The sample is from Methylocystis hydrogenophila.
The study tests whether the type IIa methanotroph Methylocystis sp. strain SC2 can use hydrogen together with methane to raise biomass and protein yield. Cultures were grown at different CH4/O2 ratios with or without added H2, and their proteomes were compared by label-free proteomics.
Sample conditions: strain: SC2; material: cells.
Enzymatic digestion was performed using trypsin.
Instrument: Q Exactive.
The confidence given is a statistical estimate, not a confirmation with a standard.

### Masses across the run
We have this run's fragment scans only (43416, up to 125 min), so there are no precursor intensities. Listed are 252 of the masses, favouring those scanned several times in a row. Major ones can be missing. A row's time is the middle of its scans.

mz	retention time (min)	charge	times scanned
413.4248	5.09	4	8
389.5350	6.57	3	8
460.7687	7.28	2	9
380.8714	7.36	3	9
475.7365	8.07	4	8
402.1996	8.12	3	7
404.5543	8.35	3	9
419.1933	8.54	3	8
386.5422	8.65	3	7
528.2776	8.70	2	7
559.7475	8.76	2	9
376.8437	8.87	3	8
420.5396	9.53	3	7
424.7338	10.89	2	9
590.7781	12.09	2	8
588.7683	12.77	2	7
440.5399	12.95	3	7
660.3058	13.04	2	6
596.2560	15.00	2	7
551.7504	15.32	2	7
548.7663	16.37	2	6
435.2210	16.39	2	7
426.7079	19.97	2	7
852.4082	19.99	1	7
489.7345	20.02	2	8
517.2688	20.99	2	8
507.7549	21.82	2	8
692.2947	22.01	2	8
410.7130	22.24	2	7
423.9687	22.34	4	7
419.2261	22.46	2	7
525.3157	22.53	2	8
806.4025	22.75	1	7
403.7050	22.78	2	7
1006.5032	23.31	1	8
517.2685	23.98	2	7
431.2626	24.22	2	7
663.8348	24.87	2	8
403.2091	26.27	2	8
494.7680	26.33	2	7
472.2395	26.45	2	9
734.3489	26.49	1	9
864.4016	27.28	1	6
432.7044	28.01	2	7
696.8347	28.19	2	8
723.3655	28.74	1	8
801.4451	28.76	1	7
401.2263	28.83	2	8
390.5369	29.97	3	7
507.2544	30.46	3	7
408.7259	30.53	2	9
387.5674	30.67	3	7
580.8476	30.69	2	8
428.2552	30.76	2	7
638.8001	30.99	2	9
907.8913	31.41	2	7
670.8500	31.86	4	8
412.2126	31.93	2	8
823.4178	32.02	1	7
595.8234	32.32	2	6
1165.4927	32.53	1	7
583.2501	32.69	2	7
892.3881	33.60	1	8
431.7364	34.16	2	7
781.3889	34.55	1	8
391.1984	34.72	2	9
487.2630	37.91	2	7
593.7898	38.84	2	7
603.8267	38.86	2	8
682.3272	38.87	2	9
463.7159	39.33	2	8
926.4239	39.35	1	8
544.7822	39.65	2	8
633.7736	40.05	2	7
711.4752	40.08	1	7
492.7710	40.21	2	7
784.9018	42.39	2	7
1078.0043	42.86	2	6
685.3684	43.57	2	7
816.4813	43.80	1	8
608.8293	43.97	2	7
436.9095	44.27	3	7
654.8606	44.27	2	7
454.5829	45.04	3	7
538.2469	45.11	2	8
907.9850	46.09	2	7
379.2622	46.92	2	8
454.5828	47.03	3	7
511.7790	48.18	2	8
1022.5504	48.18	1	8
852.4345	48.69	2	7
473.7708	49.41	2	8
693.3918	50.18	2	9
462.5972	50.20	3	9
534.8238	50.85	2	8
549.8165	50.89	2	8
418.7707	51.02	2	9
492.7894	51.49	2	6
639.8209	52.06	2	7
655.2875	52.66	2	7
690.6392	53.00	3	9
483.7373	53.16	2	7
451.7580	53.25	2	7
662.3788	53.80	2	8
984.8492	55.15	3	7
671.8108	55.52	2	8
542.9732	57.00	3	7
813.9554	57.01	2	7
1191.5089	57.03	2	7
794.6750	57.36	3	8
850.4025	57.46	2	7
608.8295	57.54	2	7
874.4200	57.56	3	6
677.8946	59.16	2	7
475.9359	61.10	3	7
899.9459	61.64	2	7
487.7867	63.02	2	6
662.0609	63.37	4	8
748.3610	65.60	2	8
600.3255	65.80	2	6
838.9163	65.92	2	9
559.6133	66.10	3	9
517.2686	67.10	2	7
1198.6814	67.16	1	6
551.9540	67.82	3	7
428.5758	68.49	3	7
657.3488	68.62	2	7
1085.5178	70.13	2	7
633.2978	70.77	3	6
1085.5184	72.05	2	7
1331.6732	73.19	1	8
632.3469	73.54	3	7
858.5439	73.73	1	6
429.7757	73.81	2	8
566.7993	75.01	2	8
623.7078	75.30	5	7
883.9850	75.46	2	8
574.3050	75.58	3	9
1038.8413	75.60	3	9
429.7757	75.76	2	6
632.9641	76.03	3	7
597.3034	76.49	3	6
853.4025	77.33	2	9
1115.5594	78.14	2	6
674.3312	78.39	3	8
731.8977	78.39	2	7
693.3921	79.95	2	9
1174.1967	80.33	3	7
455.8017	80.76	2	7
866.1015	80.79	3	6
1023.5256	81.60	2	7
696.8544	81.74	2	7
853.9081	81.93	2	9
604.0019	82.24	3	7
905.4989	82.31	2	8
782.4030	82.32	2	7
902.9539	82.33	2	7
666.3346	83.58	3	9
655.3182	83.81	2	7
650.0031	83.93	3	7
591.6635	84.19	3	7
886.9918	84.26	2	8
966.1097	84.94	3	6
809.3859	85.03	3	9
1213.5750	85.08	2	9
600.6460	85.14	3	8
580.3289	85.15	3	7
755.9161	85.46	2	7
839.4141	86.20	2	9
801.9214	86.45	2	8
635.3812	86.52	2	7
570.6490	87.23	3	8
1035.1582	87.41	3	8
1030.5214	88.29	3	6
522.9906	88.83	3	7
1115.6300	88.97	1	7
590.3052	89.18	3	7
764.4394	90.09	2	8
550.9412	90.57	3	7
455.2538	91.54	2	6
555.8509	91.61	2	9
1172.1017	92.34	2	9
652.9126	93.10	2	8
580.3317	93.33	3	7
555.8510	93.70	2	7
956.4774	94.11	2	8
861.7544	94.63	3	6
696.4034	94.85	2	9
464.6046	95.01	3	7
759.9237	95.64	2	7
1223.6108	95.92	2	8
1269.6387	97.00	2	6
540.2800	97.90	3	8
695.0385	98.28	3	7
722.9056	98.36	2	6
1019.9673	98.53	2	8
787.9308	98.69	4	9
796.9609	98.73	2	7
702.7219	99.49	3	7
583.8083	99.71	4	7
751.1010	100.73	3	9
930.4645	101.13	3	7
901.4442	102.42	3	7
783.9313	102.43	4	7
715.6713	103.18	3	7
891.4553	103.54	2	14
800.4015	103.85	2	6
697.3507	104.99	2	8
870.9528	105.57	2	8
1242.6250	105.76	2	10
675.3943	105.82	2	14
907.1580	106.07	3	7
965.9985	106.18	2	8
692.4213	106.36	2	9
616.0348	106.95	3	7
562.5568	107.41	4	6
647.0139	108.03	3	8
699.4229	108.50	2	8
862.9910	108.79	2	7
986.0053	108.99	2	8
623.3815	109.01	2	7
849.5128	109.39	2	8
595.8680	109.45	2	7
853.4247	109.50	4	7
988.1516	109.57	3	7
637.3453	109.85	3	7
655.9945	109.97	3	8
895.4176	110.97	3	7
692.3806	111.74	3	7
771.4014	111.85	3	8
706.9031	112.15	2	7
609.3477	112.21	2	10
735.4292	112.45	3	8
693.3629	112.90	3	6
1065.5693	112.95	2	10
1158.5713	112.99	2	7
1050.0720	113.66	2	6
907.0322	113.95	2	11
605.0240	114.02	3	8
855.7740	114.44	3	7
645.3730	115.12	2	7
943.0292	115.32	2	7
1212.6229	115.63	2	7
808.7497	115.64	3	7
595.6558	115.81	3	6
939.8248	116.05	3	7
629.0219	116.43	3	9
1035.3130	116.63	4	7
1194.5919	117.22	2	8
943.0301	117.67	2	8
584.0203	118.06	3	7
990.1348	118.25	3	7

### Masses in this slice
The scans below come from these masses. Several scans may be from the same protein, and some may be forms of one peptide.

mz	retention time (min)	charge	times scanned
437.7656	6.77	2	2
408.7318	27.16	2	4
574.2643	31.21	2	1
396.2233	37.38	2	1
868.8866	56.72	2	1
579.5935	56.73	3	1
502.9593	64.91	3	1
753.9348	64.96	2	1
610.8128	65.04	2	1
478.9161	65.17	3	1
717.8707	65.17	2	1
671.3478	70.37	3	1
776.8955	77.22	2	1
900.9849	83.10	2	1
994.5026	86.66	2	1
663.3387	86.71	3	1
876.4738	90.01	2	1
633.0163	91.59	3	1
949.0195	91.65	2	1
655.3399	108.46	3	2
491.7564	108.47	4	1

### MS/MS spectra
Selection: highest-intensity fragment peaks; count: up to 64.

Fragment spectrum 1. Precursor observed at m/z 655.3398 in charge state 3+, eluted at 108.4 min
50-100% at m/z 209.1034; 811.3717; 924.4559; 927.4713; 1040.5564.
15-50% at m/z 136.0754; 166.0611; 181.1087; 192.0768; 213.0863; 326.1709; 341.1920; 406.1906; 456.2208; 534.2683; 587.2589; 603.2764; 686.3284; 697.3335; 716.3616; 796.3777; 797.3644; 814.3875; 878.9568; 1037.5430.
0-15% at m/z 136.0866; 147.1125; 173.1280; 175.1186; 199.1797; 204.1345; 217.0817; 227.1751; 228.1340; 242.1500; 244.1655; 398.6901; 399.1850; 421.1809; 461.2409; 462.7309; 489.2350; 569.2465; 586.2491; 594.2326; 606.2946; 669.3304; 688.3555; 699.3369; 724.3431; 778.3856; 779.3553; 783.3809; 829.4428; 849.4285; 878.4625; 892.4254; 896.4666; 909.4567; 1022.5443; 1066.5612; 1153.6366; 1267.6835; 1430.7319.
Fragment assignments: y1 +K 147.1125, y2 +G 204.1345, y3 +H 341.1920, y4 +D 456.2208, y5 +M 587.2589, y6 +V 686.3284, y7 +Q 814.3875, y8 +L 927.4713, y9 +L 1040.5564, y10 +I 1153.6366, y11 +N 1267.6835, y12 +Y 1430.7319, y15++ +PDL 878.4625, b2 +AH 209.1034, b4 +PD 421.1809, b5 +L 534.2683, b6 +Y 697.3335, b7 +N 811.3717, b7++ 406.1906, b8 +I 924.4559, b8++ 462.7309, b9 +L 1037.5430, b16++ 909.4567, y5-H2O 569.2465, y7-H2O 796.3777, y7-NH3 797.3644, y7-H2O++ 398.6901, y7-NH3++ 399.1850, y9-H2O 1022.5443, a2 181.1087, a6 669.3304, a7 783.3809, a8 896.4666, internal IL-CO 199.1797, internal PD 213.0863, internal IL 227.1751, internal NI 228.1340, internal LQ 242.1500, internal PDL 326.1709, internal PDLY 489.2350, internal PDLYN 603.2764, internal PDLYNI 716.3616, immonium Y 136.0754, y15++ isotope 878.9568
Top candidate: AHPDLYNILLQVMDHGK
How sure: 0.99
Source protein: ATP-dependent Clp protease ATP-binding subunit ClpA (clpA, A0ABX6EH39, Methylocystis rosea)

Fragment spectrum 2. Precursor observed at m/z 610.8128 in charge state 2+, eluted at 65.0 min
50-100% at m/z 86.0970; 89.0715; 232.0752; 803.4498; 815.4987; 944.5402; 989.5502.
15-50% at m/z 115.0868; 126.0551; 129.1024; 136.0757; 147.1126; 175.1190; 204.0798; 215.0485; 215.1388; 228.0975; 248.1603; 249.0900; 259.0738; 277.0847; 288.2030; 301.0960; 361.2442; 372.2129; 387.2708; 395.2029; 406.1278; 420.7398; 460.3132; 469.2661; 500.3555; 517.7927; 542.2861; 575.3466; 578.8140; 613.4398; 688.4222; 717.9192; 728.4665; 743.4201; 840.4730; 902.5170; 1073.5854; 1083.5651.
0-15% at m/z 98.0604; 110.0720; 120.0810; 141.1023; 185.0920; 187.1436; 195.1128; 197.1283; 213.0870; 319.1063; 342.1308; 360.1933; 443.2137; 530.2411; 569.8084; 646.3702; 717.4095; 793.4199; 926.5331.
Fragment assignments: y1 +K 147.1126, y2 +T 248.1603, y3 +L 361.2442, y4 +V 460.3132, y6 +LD 688.4222, y7 +D 803.4498, y8 +V 902.5170, y9 +S 989.5502, b2 +AC(cam) 232.0752, b3 +S 319.1063, y1-H2O 129.1024, b3-H2O 301.0960, a2 204.0798, internal VDLD 443.2137, immonium L/I 86.0970
Top candidate: AC(cam)SVDLDVLTK
How sure: 0.99
Source protein: ATP-dependent Clp protease ATP-binding subunit ClpA (clpA, A0ABX6EH39, Methylocystis rosea)

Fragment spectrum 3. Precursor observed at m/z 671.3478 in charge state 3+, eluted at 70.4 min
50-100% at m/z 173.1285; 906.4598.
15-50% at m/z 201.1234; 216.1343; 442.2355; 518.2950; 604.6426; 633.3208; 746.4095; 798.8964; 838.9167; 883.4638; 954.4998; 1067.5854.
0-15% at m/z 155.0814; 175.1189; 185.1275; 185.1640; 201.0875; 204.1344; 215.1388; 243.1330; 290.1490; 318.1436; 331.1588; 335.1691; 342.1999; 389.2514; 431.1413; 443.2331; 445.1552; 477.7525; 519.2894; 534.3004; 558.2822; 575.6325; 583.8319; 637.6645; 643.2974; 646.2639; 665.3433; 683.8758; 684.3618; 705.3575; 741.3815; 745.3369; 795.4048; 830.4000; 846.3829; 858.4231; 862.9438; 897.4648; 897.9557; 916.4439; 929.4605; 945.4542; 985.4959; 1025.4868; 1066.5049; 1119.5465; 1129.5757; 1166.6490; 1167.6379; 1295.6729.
Fragment assignments: y1 +R 175.1189, y3 +TL 389.2514, y4 +E 518.2950, y5 +D 633.3208, y6 +L 746.4095, y7 +H 883.4638, y7++ 442.2355, y8 +A 954.4998, y8++ 477.7525, y9 +L 1067.5854, y9++ 534.3004, y10 +V 1166.6490, y10++ 583.8319, y12++ +AE 683.8758, y13++ +D 741.3815, y14++ +D 798.8964, y15++ +K 862.9438, y15+++ 575.6325, y16++ +S 906.4598, y16+++ 604.6426, y17+++ +V 637.6645, b2 +TV 201.1234, b8 846.3829, b9 +V 945.4542, b11 +LA 1129.5757, y16-NH3++ 897.9557, a2 173.1285, precursor-H2O+++ 665.3433, internal LA 185.1275, internal AE 201.0875, internal TL 215.1388, internal SK 216.1343, internal SKD 331.1588, internal EVL 342.1999, internal DDAE 431.1413
Top candidate: TVSKDDAEVLAHLDETLR
How sure: 0.99
Source protein: ATP-dependent Clp protease ATP-binding subunit ClpA (clpA, A0ABX6EH39, Methylocystis rosea)

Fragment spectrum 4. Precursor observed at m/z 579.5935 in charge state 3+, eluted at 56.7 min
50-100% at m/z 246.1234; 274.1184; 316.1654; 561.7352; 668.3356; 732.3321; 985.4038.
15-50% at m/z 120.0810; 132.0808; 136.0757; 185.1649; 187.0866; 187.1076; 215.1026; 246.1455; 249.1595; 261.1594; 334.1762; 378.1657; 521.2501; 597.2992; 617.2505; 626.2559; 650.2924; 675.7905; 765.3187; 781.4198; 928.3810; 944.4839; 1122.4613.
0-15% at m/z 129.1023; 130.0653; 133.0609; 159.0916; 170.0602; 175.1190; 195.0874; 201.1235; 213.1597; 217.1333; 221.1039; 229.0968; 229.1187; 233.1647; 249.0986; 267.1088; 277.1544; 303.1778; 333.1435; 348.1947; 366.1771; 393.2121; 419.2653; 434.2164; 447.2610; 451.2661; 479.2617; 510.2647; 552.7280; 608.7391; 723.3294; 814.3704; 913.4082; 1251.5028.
Fragment assignments: y1 +R 175.1190, y3 +GA 303.1778, y5 +AM(ox) 521.2501, y6 +E 650.2924, y7 +D 765.3187, y8 +Y 928.3810, y9 +G 985.4038, y10 +H 1122.4613, y10++ 561.7352, y11 +E 1251.5028, y11++ 626.2559, y12++ +V 675.7905, y13++ +L 732.3321, b2 +SW 274.1184, y10-H2O++ 552.7280, y11-H2O++ 617.2505, y13-H2O++ 723.3294, b5-H2O 597.2992, a2 246.1234, internal LV-CO 185.1649, internal HG 195.0874, internal VE-CO 201.1235, internal LV 213.1597, internal VE 229.1187, internal EH-H2O 249.0986, internal EH 267.1088, internal VEH 366.1771, internal LVEH 479.2617, immonium Y 136.0757, immonium W 159.0916
Top candidate: SWLVEHGYDEAM(ox)GAR
How sure: 0.99
Source protein: ATP-dependent Clp protease ATP-binding subunit ClpA (clpA, A0ABX6EH39, Methylocystis rosea)

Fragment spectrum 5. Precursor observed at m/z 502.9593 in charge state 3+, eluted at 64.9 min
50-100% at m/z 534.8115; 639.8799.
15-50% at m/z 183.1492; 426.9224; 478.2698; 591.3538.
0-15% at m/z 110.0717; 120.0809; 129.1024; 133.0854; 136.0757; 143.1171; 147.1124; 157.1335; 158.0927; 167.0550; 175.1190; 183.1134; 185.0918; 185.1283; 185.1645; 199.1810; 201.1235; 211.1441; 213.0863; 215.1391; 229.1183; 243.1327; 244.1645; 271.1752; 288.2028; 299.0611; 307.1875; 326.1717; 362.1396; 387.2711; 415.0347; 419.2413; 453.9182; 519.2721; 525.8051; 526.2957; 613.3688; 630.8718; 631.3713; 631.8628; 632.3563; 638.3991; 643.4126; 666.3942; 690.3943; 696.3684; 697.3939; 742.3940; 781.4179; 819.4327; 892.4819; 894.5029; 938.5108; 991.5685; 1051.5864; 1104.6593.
Fragment assignments: y1 +R 175.1190, y2 +L 288.2028, y3 +V 387.2711, y5 +PE 613.3688, y5++ 307.1875, y8++ +GRE 478.2698, y9++ +I 534.8115, y10++ +L 591.3538, y11++ +P 639.8799, y11+++ 426.9224, y12++ +D 697.3939, b2 +ID 229.1183, b3 +P 326.1717, b8 894.5029, y1-NH3 158.0927, y2-NH3 271.1752, y8-NH3 938.5108, y9-NH3 1051.5864, y9-H2O++ 525.8051, y9-NH3++ 526.2957, y11-H2O++ 630.8718, y11-NH3++ 631.3713, a2 201.1235, internal PL-CO 183.1492, internal DP-CO 185.0918, internal PL 211.1441, internal DP 213.0863, internal PLIGRE 666.3942
Top candidate: IDPLIGREPEVLR
How sure: 0.99
Source protein: ATP-dependent Clp protease ATP-binding subunit ClpA (clpA, A0ABX6EH39, Methylocystis rosea)

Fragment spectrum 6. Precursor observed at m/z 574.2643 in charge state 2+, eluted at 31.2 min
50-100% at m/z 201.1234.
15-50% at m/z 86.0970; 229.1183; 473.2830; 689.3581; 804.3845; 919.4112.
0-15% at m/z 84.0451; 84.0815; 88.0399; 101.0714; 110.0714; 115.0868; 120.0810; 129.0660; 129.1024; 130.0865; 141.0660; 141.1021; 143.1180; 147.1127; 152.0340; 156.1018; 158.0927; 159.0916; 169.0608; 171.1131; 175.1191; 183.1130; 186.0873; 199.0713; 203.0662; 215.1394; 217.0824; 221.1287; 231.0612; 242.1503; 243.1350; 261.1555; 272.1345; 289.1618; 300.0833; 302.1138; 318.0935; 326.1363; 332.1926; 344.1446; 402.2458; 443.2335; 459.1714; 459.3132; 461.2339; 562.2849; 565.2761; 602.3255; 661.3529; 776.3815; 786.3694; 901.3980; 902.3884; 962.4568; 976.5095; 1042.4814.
Fragment assignments: y1 +R 175.1191, y2 +N 289.1618, y3 +I 402.2458, y4 +A 473.2830, y5 +E 602.3255, y6 +S 689.3581, y7 +D 804.3845, y8 +D 919.4112, b2 +DL 229.1183, b3 +D 344.1446, b4 +D 459.1714, y1-NH3 158.0927, y2-NH3 272.1345, y7-H2O 786.3694, y8-H2O 901.3980, y8-NH3 902.3884, b3-H2O 326.1363, a1 88.0399, a2 201.1234, internal SE-H2O 199.0713, internal DS 203.0662, internal SE 217.0824, internal DD 231.0612, internal DDS-H2O 300.0833, internal DDS 318.0935, immonium E-H2O 84.0451, immonium L/I 86.0970
Top candidate: DLDDSEAINR
How sure: 0.99
Source protein: ATP-dependent Clp protease ATP-binding subunit ClpA (clpA, A0ABX6EH39, Methylocystis rosea)

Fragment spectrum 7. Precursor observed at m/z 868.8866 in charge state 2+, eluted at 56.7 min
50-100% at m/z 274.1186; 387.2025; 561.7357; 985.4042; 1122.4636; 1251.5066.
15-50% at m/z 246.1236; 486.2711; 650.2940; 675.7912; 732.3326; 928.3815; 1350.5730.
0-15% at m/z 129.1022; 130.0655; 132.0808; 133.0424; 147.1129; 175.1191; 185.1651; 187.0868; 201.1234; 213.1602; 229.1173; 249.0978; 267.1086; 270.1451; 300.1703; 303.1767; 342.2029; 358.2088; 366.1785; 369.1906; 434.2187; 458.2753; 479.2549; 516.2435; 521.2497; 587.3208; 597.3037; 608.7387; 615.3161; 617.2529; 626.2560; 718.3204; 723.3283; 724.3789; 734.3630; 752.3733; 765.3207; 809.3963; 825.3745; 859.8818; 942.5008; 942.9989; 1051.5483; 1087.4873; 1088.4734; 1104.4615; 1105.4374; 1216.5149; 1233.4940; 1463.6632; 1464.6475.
The same neutral mass as scan 4, at another charge and at about the same time. Recurring here: that scan's y8, y9, y10, y10++, y11, y11++, y12++ and y13++.
Fragment assignments: y1 +R 175.1191, y3 +GA 303.1767, y5 +AM(ox) 521.2497, y6 +E 650.2940, y7 +D 765.3207, y8 +Y 928.3815, y9 +G 985.4042, y10 +H 1122.4636, y10++ 561.7357, y11 +E 1251.5066, y11++ 626.2560, y12 +V 1350.5730, y12++ 675.7912, y13 +L 1463.6632, y13++ 732.3326, y14++ +W 825.3745, b2 +SW 274.1186, b3 +L 387.2025, b4 +V 486.2711, b5 +E 615.3161, b6 +H 752.3733, b7 +G 809.3963, b9 +YD 1087.4873, y10-H2O 1104.4615, y10-NH3 1105.4374, y11-H2O 1233.4940, y11-H2O++ 617.2529, y13-H2O++ 723.3283, b3-H2O 369.1906, b5-H2O 597.3037, b6-H2O 734.3630, a2 246.1236, a4 458.2753, a5 587.3208, a6 724.3789, precursor-H2O++ 859.8818, internal LV-CO 185.1651, internal VE-CO 201.1234, internal LV 213.1602, internal VE 229.1173, internal EH-H2O 249.0978, internal EH 267.1086, internal WL 300.1703, internal LVE 342.2029, internal VEH 366.1785
Top candidate: SWLVEHGYDEAM(ox)GAR
How sure: 0.99
Source protein: ATP-dependent Clp protease ATP-binding subunit ClpA (clpA, A0ABX6EH39, Methylocystis rosea)

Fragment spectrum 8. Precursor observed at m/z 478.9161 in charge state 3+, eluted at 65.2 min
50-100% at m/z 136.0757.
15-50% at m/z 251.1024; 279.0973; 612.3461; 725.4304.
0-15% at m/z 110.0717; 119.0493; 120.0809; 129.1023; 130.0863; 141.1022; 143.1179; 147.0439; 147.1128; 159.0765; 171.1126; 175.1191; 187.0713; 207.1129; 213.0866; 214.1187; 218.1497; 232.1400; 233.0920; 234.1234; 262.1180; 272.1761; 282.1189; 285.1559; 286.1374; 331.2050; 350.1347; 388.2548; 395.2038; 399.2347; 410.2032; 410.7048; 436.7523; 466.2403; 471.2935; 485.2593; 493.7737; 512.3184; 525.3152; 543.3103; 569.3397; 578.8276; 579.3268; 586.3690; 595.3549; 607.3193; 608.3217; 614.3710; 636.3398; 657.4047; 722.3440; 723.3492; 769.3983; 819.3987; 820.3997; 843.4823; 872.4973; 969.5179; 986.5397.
Fragment assignments: y1 +K 147.1128, y2 +A 218.1497, y4 +GI 388.2548, y5 +H 525.3152, y6 +S 612.3461, y7 +I 725.4304, y8 +F 872.4973, y8++ 436.7523, y9 +N 986.5397, y9++ 493.7737, y10++ +V 543.3103, y11++ +A 578.8276, y12++ +D 636.3398, b2 +YD 279.0973, b3 +A 350.1347, y1-H2O 129.1023, y1-NH3 130.0863, y9-NH3 969.5179, y9-NH3++ 485.2593, a2 251.1024, internal AV-CO 143.1179, internal DA-CO 159.0765, internal AV 171.1126, internal DA 187.0713, internal VN 214.1187, internal NF-CO 234.1234, internal NF 262.1180, internal SHG 282.1189, internal AVN 285.1559, internal DAV 286.1374, internal ISHG 395.2038, immonium H 110.0717, immonium F 120.0809, immonium Y 136.0757, y11++ isotope 579.3268
Top candidate: YDAVNFISHGIAK
How sure: 0.99
Source protein: ATP-dependent Clp protease ATP-binding subunit ClpA (clpA, A0ABX6EH39, Methylocystis rosea)

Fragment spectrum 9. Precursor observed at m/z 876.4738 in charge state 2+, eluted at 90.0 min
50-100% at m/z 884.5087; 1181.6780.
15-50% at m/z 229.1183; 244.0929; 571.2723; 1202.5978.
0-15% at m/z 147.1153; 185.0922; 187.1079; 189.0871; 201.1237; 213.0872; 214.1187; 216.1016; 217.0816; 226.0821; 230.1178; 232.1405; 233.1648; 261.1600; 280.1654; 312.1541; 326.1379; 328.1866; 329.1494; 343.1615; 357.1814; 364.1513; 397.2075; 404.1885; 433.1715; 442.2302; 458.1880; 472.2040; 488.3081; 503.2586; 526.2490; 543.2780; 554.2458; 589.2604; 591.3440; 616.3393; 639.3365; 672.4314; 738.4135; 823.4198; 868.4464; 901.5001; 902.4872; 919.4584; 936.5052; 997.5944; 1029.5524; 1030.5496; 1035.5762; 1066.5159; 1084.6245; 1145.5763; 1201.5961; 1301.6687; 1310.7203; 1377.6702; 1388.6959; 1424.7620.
Fragment assignments: y1 +K 147.1153, y4 +EIV 488.3081, y6 +AI 672.4314, y8 +PD 884.5087, y9 +I 997.5944, y10 +S 1084.6245, y11 +P 1181.6780, y11++ 591.3440, y12 +E 1310.7203, y13 +N 1424.7620, b2 +ID 229.1183, b3 +V 328.1866, b4 +N 442.2302, b5 +E 571.2723, b8 +PSI 868.4464, b5-NH3 554.2458, a2 201.1237, a5 543.2780, internal PS 185.0922, internal PD 213.0872, internal VN 214.1187, internal NE-H2O 226.0821, internal NE 244.0929, internal VNE 343.1615, internal IPDA 397.2075, internal DVNE 458.1880, internal PDAIE 526.2490, internal PDAIEI 639.3365
Top candidate: IDVNEPSIPDAIEIVK
How sure: 0.99
Source protein: ATP-dependent Clp protease ATP-binding subunit ClpA (clpA, A0ABX6EH39, Methylocystis rosea)

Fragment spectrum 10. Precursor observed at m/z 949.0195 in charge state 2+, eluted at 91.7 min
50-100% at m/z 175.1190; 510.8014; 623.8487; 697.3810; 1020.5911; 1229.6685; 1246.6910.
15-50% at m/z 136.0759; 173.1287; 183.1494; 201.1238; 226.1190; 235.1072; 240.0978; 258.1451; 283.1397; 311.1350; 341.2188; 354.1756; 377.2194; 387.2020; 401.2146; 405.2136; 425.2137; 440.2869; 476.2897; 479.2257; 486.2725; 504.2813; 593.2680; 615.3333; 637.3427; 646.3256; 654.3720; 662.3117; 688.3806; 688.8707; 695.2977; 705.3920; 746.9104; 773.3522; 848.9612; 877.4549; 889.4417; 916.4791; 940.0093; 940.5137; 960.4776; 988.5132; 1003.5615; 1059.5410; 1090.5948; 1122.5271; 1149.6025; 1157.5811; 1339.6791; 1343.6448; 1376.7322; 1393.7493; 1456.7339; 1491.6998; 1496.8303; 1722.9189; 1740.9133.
Fragment assignments: y1 +R 175.1190, y3 +PE 401.2146, y5 +PR 654.3720, y9 1020.5911, y9++ 510.8014, y11 +PE 1246.6910, y11++ 623.8487, y12 +F 1393.7493, y12++ 697.3810, y13++ +V 746.9104, y15++ +GF 848.9612, b2 +SL 201.1238, b3 +G 258.1451, b4 +F 405.2136, b5 +V 504.2813, b8 +FPE 877.4549, b14 1496.8303, b16 +PE 1722.9189, y5-NH3 637.3427, y9-NH3 1003.5615, y11-NH3 1229.6685, y11-NH3++ 615.3333, y12-NH3 1376.7322, y12-H2O++ 688.3806, y12-NH3++ 688.8707, b4-H2O 387.2020, b5-H2O 486.2725, a2 173.1287, a4 377.2194, a5 476.2897, precursor-H2O++ 940.0093, precursor-NH3++ 940.5137
Top candidate: SLGFVFPEGPVLPRPER
How sure: 0.99
Source protein: ATP-dependent Clp protease ATP-binding subunit ClpA (clpA, A0ABX6EH39, Methylocystis rosea)

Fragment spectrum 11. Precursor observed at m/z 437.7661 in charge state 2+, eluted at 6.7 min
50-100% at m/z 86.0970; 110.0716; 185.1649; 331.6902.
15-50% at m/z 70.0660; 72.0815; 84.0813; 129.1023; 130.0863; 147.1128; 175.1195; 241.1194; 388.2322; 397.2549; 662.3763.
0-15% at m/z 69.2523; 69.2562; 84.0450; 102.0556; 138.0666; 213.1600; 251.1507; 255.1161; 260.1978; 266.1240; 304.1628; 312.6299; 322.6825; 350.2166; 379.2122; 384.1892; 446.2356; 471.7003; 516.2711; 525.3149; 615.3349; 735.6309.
Fragment assignments: y1 +K 147.1128, y2 +I 260.1978, y3 +H 397.2549, y4 +Q 525.3149, y5 +H 662.3763, y5++ 331.6902, y6++ +I 388.2322, b2 +VI 213.1600, b3 +H 350.2166, b5 +QH 615.3349, y1-H2O 129.1023, y1-NH3 130.0863, a2 185.1649, internal IH 251.1507, internal HQ 266.1240, internal IHQH 516.2711, immonium V 72.0815, immonium Q-NH3 84.0450, immonium K-NH3 84.0813, immonium L/I 86.0970, immonium H 110.0716
Top candidate: VIHQHIK
How sure: 0.99
Source protein: ATP-dependent Clp protease ATP-binding subunit ClpA (clpA, A0ABX6EH39, Methylocystis rosea)

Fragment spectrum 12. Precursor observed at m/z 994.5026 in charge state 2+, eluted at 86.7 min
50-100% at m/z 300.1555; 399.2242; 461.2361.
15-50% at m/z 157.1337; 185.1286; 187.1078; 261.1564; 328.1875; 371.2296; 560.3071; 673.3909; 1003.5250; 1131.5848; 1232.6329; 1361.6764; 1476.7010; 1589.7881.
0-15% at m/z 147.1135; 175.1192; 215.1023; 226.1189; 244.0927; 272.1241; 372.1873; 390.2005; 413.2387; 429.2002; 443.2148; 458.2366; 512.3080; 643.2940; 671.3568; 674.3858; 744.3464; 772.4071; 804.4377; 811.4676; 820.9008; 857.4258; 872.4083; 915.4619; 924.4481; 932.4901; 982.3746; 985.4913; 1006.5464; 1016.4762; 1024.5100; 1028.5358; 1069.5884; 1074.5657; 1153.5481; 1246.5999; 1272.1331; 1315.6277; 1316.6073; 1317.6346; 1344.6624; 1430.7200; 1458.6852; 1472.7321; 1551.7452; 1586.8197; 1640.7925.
Fragment assignments: y1 +K 147.1135, y2 +N 261.1564, y3 +E 390.2005, y4 +A 461.2361, y5 +V 560.3071, y6 +L 673.3909, y7 +M 804.4377, y8 +Q 932.4901, y9 +A 1003.5250, y10 +A 1074.5657, y11 +G 1131.5848, y12 +T 1232.6329, y13 +E 1361.6764, y14 +D 1476.7010, y15 +I 1589.7881, b2 +AI 185.1286, b3 +D 300.1555, b4 +V 399.2242, b5 +I 512.3080, b8 +DET 857.4258, b10 +GA 985.4913, b13 +AQM 1315.6277, y3-H2O 372.1873, y8-NH3 915.4619, y13-NH3 1344.6624, y14-H2O 1458.6852, a2 157.1337, a4 371.2296, internal DV-CO 187.1078, internal DV 215.1023, internal EN 244.0927, internal IDV 328.1875, internal LVAE 413.2387, internal DVID 443.2148
Top candidate: AIDVIDETGAAQMLVAENK
How sure: 0.99
Source protein: ATP-dependent Clp protease ATP-binding subunit ClpA (clpA, A0ABX6EH39, Methylocystis rosea)

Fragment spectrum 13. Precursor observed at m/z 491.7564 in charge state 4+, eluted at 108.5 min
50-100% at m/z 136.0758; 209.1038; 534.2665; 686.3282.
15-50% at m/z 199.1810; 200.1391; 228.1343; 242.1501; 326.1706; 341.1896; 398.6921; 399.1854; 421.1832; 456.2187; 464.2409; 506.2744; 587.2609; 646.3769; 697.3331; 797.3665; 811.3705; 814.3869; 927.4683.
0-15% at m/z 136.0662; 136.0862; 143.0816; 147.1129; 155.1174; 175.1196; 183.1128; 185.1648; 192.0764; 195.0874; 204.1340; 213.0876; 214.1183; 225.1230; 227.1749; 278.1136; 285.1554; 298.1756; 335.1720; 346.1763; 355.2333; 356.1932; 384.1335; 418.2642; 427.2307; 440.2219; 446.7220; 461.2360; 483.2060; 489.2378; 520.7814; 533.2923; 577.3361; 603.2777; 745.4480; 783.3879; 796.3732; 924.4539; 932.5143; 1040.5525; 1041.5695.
The same neutral mass as scan 1, at another charge and at about the same time. The peaks in common include that scan's y2, y3, y4, y5, y6, y7, y8 and y9.
Fragment assignments: y1 +K 147.1129, y2 +G 204.1340, y3 +H 341.1896, y4 +D 456.2187, y5 +M 587.2609, y6 +V 686.3282, y7 +Q 814.3869, y8 +L 927.4683, y8++ 464.2409, y9 +L 1040.5525, y9++ 520.7814, b2 +AH 209.1038, b4 +PD 421.1832, b5 +L 534.2665, b6 +Y 697.3331, b7 +N 811.3705, b8 +I 924.4539, y7-H2O 796.3732, y7-NH3 797.3665, y7-H2O++ 398.6921, y7-NH3++ 399.1854, a5 506.2744, internal HG 195.0874, internal IL-CO 199.1810, internal NI-CO 200.1391, internal PD 213.0876, internal IL 227.1749, internal NI 228.1343, internal LQ 242.1501, internal YN 278.1136, internal PDL 326.1706, internal LLQ 355.2333, internal MDH 384.1335, internal PDLY 489.2378, internal PDLYN 603.2777, immonium Y 136.0758
Top candidate: AHPDLYNILLQVMDHGK
How sure: 0.99
Source protein: ATP-dependent Clp protease ATP-binding subunit ClpA (clpA, A0ABX6EH39, Methylocystis rosea)
Likely also present: AAAAAAIDAVIDGITK (3+, m/z 490.94): b2 143.0816, b3 214.1183, b4 285.1554, b5 356.1932, y4 418.2642, b6 427.2307, y5 533.2923, y6 646.3769, y7 745.4480

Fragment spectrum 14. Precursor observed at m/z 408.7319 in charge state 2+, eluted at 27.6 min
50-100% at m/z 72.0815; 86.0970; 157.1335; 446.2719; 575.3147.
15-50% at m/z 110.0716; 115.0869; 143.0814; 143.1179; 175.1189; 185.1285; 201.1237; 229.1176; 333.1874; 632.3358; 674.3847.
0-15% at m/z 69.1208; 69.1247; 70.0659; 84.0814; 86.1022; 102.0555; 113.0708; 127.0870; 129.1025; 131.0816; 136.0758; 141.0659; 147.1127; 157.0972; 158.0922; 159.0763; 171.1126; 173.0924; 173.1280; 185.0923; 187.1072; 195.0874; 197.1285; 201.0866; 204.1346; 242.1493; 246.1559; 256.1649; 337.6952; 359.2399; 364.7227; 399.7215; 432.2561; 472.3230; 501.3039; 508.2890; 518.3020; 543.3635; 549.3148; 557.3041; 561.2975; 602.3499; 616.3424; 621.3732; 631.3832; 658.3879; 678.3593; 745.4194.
Fragment assignments: y1 +R 175.1189, y2 +A 246.1559, y3 +S 333.1874, y4 +L 446.2719, y5 +E 575.3147, y6 +V 674.3847, y6++ 337.6952, y7 +A 745.4194, b2 +AA 143.0814, b3 +V 242.1493, y1-NH3 158.0922, y5-H2O 557.3041, a2 115.0869, internal SA-CO 131.0816, internal SA-H2O 141.0659, internal AV-CO 143.1179, internal SA 159.0763, internal AV 171.1126, internal LS-CO 173.1280, internal LS 201.1237, internal VE 229.1176, immonium V 72.0815, immonium L/I 86.0970, immonium E 102.0555
Top candidate: AAVELSAR
How sure: 0.99
Source protein: ATP-dependent Clp protease ATP-binding subunit ClpA (clpA, A0ABX6EH39, Methylocystis rosea)

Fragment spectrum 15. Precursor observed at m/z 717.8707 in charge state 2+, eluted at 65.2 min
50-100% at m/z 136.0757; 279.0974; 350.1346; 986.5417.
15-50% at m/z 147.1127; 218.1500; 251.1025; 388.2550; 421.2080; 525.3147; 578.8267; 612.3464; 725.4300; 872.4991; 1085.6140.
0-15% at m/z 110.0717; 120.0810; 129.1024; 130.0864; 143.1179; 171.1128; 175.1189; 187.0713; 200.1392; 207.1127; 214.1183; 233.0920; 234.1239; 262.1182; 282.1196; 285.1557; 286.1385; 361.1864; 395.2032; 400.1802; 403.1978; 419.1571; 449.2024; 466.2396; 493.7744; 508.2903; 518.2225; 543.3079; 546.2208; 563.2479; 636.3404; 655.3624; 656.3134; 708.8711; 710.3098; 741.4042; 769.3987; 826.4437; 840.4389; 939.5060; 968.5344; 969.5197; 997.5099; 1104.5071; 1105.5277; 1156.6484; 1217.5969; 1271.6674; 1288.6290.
Same neutral mass as scan 8, at another charge and at about the same time. Recurring here: scan 8's y6, y7, y8, y9, y9++, y10++, y11++ and y12++.
Fragment assignments: y1 +K 147.1127, y2 +A 218.1500, y4 +GI 388.2550, y5 +H 525.3147, y6 +S 612.3464, y7 +I 725.4300, y8 +F 872.4991, y9 +N 986.5417, y9++ 493.7744, y10 +V 1085.6140, y10++ 543.3079, y11 +A 1156.6484, y11++ 578.8267, y12 +D 1271.6674, y12++ 636.3404, b2 +YD 279.0974, b3 +A 350.1346, b4 +V 449.2024, b5 +N 563.2479, b6 +F 710.3098, b10 1104.5071, b11 +I 1217.5969, b12 +A 1288.6290, y1-H2O 129.1024, y1-NH3 130.0864, y2-H2O 200.1392, y5-NH3 508.2903, y9-H2O 968.5344, y9-NH3 969.5197, b5-NH3 546.2208, a2 251.1025, a4 421.2080, precursor-H2O++ 708.8711, internal AV-CO 143.1179, internal AV 171.1128, internal DA 187.0713, internal VN 214.1183, internal NF-CO 234.1239, internal NF 262.1182, internal SHG 282.1196, internal AVN 285.1557, internal DAV 286.1385, internal VNF 361.1864, internal ISHG 395.2032, internal DAVN 400.1802, immonium H 110.0717, immonium F 120.0810, immonium Y 136.0757
Top candidate: YDAVNFISHGIAK
How sure: 0.99
Source protein: ATP-dependent Clp protease ATP-binding subunit ClpA (clpA, A0ABX6EH39, Methylocystis rosea)

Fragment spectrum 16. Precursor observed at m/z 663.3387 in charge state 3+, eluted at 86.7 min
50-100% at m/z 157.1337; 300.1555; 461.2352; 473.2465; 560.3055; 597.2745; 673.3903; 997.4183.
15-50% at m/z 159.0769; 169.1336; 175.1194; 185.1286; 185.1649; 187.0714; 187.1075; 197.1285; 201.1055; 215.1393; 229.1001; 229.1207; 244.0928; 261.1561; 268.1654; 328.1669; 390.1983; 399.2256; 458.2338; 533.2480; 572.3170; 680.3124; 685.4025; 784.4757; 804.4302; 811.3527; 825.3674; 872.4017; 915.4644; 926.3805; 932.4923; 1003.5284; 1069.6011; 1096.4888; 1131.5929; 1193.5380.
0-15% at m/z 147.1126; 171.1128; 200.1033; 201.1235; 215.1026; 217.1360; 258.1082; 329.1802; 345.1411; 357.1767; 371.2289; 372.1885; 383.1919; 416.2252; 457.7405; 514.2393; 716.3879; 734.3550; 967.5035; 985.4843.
Same neutral mass as scan 12, in a different charge state and at about the same time. Recurring here: scan 12's y3, y4, y5, y6, y7, y8, y9 and y11.
Fragment assignments: y1 +K 147.1126, y2 +N 261.1561, y3 +E 390.1983, y4 +A 461.2352, y5 +V 560.3055, y6 +L 673.3903, y7 +M 804.4302, y8 +Q 932.4923, y9 +A 1003.5284, y11 +GA 1131.5929, b2 +AI 185.1286, b3 +D 300.1555, b4 +V 399.2256, b10 985.4843, y3-H2O 372.1885, y8-NH3 915.4644, y8-H2O++ 457.7405, y8-NH3++ 458.2338, a2 157.1337, a4 371.2289, internal GAA 200.1033
Top candidate: AIDVIDETGAAQMLVAENK
How sure: 0.99
Source protein: ATP-dependent Clp protease ATP-binding subunit ClpA (clpA, A0ABX6EH39, Methylocystis rosea)
Likely also present: MPVADMFWGDR (2+, m/z 662.79): y1 175.1194, b2 229.1001, b3 328.1669, y4 533.2480, y5 680.3124, y6 811.3527, y7 926.3805, y8 997.4183, y9 1096.4888, y10 1193.5380

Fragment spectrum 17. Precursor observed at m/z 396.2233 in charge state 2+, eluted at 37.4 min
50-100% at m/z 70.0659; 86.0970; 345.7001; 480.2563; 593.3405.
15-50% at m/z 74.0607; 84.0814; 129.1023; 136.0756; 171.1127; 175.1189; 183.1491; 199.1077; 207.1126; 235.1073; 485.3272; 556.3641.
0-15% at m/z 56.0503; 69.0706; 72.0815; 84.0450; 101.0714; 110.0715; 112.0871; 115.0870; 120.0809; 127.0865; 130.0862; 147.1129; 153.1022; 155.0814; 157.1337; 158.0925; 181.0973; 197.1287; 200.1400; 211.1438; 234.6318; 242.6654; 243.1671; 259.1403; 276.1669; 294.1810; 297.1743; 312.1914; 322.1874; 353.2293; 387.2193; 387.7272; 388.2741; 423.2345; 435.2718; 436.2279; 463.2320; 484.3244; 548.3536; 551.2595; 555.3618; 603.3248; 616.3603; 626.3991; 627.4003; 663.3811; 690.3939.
Fragment assignments: y1 +R 175.1189, y2 +T 276.1669, y3 +F 423.2345, y4 +G 480.2563, y5 +I 593.3405, y5++ 297.1743, y6 +P 690.3939, y6++ 345.7001, b2 +TP 199.1077, b3 +I 312.1914, y1-NH3 158.0925, y2-NH3 259.1403, y4-NH3 463.2320, b2-H2O 181.0973, b3-H2O 294.1810, a1 74.0607, a2 171.1127, precursor-H2O++ 387.2193, internal PI-CO 183.1491, internal PI 211.1438, immonium P 70.0659, immonium L/I 86.0970, immonium R-NH3 112.0871, immonium F 120.0809
Top candidate: TPIGFTR
How sure: 0.99
Source protein: ATP-dependent Clp protease ATP-binding subunit ClpA (clpA, A0ABX6EH39, Methylocystis rosea)

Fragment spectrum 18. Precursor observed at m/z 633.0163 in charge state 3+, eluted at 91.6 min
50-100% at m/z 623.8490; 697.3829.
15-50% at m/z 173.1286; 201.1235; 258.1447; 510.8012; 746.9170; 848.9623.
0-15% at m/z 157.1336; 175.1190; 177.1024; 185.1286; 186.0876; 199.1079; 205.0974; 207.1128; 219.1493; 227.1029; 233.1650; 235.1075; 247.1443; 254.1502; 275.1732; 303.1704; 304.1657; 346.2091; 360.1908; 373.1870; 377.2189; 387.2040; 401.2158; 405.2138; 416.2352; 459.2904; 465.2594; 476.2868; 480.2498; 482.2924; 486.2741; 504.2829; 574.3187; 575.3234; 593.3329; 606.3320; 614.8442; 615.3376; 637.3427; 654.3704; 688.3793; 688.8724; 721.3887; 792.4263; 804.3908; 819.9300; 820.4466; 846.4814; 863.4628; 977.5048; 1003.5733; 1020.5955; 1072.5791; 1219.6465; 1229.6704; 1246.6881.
The same neutral mass as scan 10, in a different charge state and at about the same time. The peaks in common include scan 10's y5, y9, y9++, y11, y11++, y12++, y13++ and y15++.
Fragment assignments: y1 +R 175.1190, y3 +PE 401.2158, y5 +PR 654.3704, y8++ +PVL 482.2924, y9 +G 1020.5955, y9++ 510.8012, y10++ +E 575.3234, y11 +P 1246.6881, y11++ 623.8490, y12++ +F 697.3829, y13++ +V 746.9170, y14++ +F 820.4466, y15++ +G 848.9623, b2 +SL 201.1235, b3 +G 258.1447, b4 +F 405.2138, b5 +V 504.2829, y5-NH3 637.3427, y9-NH3 1003.5733, y11-NH3 1229.6704, y11-H2O++ 614.8442, y11-NH3++ 615.3376, y12-H2O++ 688.3793, y12-NH3++ 688.8724, b4-H2O 387.2040, b5-H2O 486.2741, a2 173.1286, a4 377.2189, a5 476.2868, internal GF-CO 177.1024, internal PE-CO 199.1079, internal GF 205.0974, internal FV-CO 219.1493, internal PE 227.1029, internal FV 247.1443, internal GPV 254.1502, internal GFV 304.1657, internal PEGPVL 593.3329
Top candidate: SLGFVFPEGPVLPRPER
How sure: 0.99
Source protein: ATP-dependent Clp protease ATP-binding subunit ClpA (clpA, A0ABX6EH39, Methylocystis rosea)

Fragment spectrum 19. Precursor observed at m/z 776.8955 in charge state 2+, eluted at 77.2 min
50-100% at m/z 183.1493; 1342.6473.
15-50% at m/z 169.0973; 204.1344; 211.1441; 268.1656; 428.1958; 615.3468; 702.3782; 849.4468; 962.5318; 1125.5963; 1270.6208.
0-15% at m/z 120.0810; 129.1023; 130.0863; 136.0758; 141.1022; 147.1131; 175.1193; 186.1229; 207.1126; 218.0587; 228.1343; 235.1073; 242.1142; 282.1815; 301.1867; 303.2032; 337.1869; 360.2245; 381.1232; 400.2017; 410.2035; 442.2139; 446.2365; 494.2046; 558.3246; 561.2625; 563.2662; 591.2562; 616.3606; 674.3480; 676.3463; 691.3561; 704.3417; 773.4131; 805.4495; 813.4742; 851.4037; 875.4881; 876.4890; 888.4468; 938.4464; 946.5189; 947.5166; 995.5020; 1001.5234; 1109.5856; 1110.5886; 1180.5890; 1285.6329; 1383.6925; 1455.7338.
Fragment assignments: y1 +K 147.1131, y2 +G 204.1344, y3 +V 303.2032, y4 +G 360.2245, y6 +PT 558.3246, y7 +G 615.3468, y8 +S 702.3782, y9 +F 849.4468, y10 +L 962.5318, y11 +Y 1125.5963, y12 +C(cam) 1285.6329, y13 +G 1342.6473, y14 +I 1455.7338, b2 +PI 211.1441, b3 +G 268.1656, b4 +C(cam) 428.1958, b5 +Y 591.2562, b6 +L 704.3417, b8 +FS 938.4464, y1-H2O 129.1023, y1-NH3 130.0863, y2-H2O 186.1229, a2 183.1493, a4 400.2017, a5 563.2662, a6 676.3463, internal FS-CO 207.1126, internal GC(cam) 218.0587, internal FS 235.1073, internal SGP 242.1142, internal GC(cam)Y 381.1232, internal IGC(cam)Y 494.2046, immonium F 120.0810, immonium Y 136.0758
Top candidate: PIGC(cam)YLFSGPTGVGK
How sure: 0.99
Source protein: ATP-dependent Clp protease ATP-binding subunit ClpA (clpA, A0ABX6EH39, Methylocystis rosea)

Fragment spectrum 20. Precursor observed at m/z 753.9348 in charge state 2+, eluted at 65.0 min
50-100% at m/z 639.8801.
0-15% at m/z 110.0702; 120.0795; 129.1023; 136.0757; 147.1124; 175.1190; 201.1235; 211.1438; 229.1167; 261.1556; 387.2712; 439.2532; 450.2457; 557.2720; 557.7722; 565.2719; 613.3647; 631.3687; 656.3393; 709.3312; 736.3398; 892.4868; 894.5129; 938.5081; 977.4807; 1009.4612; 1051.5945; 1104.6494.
The same neutral mass as scan 5, in a different charge state and at about the same time. The peaks in common include that scan's b2, b8, y1, y3, y5 and y11++.
Fragment assignments: y1 +R 175.1190, y3 +VL 387.2712, y5 +PE 613.3647, y11++ 639.8801, b2 +ID 229.1167, b4 +PL 439.2532, b8 894.5129, y8-NH3 938.5081, y9-NH3 1051.5945, y11-NH3++ 631.3687, a2 201.1235, internal PL 211.1438
Top candidate: IDPLIGREPEVLR
How sure: 0.90
Source protein: ATP-dependent Clp protease ATP-binding subunit ClpA (clpA, A0ABX6EH39, Methylocystis rosea)

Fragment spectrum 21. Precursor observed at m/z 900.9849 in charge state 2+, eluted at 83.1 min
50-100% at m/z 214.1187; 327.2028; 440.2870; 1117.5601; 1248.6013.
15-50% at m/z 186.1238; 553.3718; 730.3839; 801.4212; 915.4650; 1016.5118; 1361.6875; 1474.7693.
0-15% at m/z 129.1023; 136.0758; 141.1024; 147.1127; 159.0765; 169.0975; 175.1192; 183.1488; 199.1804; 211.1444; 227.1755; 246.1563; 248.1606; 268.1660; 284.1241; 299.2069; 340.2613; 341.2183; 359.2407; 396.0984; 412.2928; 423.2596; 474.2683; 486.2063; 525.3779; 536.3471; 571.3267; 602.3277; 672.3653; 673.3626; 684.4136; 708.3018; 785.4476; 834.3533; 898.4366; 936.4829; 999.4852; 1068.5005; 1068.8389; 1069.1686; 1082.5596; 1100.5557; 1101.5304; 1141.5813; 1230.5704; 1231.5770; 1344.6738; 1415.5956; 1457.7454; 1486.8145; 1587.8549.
Fragment assignments: y1 +R 175.1192, y2 +A 246.1563, y3 +L 359.2407, y4 +D 474.2683, y5 +Q 602.3277, y6 +A 673.3626, y7 +G 730.3839, y8 +A 801.4212, y9 +N 915.4650, y10 +T 1016.5118, y11 +T 1117.5601, y12 +M 1248.6013, y13 +I 1361.6875, y14 +L 1474.7693, y15 +I 1587.8549, b2 +NV 214.1187, b3 +I 327.2028, b4 +L 440.2870, b5 +I 553.3718, b6 +M 684.4136, y9-NH3 898.4366, y10-NH3 999.4852, y12-NH3 1231.5770, y14-NH3 1457.7454, b4-NH3 423.2596, b5-NH3 536.3471, a2 186.1238, a3 299.2069, a4 412.2928, a5 525.3779, internal IL-CO 199.1804, internal IL 227.1755, internal ILI 340.2613
Top candidate: NVILIMTTNAGAQDLAR
How sure: 0.99
Source protein: ATP-dependent Clp protease ATP-binding subunit ClpA (clpA, A0ABX6EH39, Methylocystis rosea)

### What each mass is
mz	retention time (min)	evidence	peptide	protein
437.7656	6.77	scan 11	VIHQHIK	clpA
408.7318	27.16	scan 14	AAVELSAR	clpA
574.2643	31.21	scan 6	DLDDSEAINR	clpA
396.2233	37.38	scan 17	TPIGFTR	clpA
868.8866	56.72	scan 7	SWLVEHGYDEAM(ox)GAR	clpA
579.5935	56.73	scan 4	SWLVEHGYDEAM(ox)GAR	clpA
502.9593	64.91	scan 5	IDPLIGREPEVLR	clpA
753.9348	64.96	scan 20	IDPLIGREPEVLR	clpA
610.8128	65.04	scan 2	AC(cam)SVDLDVLTK	clpA
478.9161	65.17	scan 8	YDAVNFISHGIAK	clpA
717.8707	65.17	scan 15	YDAVNFISHGIAK	clpA
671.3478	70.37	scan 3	TVSKDDAEVLAHLDETLR	clpA
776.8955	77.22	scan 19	PIGC(cam)YLFSGPTGVGK	clpA
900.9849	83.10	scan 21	NVILIMTTNAGAQDLAR	clpA
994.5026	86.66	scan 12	AIDVIDETGAAQMLVAENK	clpA
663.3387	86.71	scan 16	AIDVIDETGAAQMLVAENK	clpA
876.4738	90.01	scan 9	IDVNEPSIPDAIEIVK	clpA
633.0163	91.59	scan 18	SLGFVFPEGPVLPRPER	clpA
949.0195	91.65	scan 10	SLGFVFPEGPVLPRPER	clpA
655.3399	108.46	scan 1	AHPDLYNILLQVMDHGK	clpA
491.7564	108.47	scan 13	AHPDLYNILLQVMDHGK	clpA

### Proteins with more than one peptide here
- Scans 1, 2, 3, 4, 5, 6, 7, 8, 9, 10, 11, 12, 13, 14, 15, 16, 17, 18, 19, 20 and 21: 15 peptides of ATP-dependent Clp protease ATP-binding subunit ClpA (clpA, A0ABX6EH39, Methylocystis rosea). These scans cover residues 48-58, 133-145, 199-211, 358-373, 394-401, 412-430, 454-471, 501-515, 583-599, 612-635, 639-648, 702-716, 721-727 and 758-774 of its 812 residues.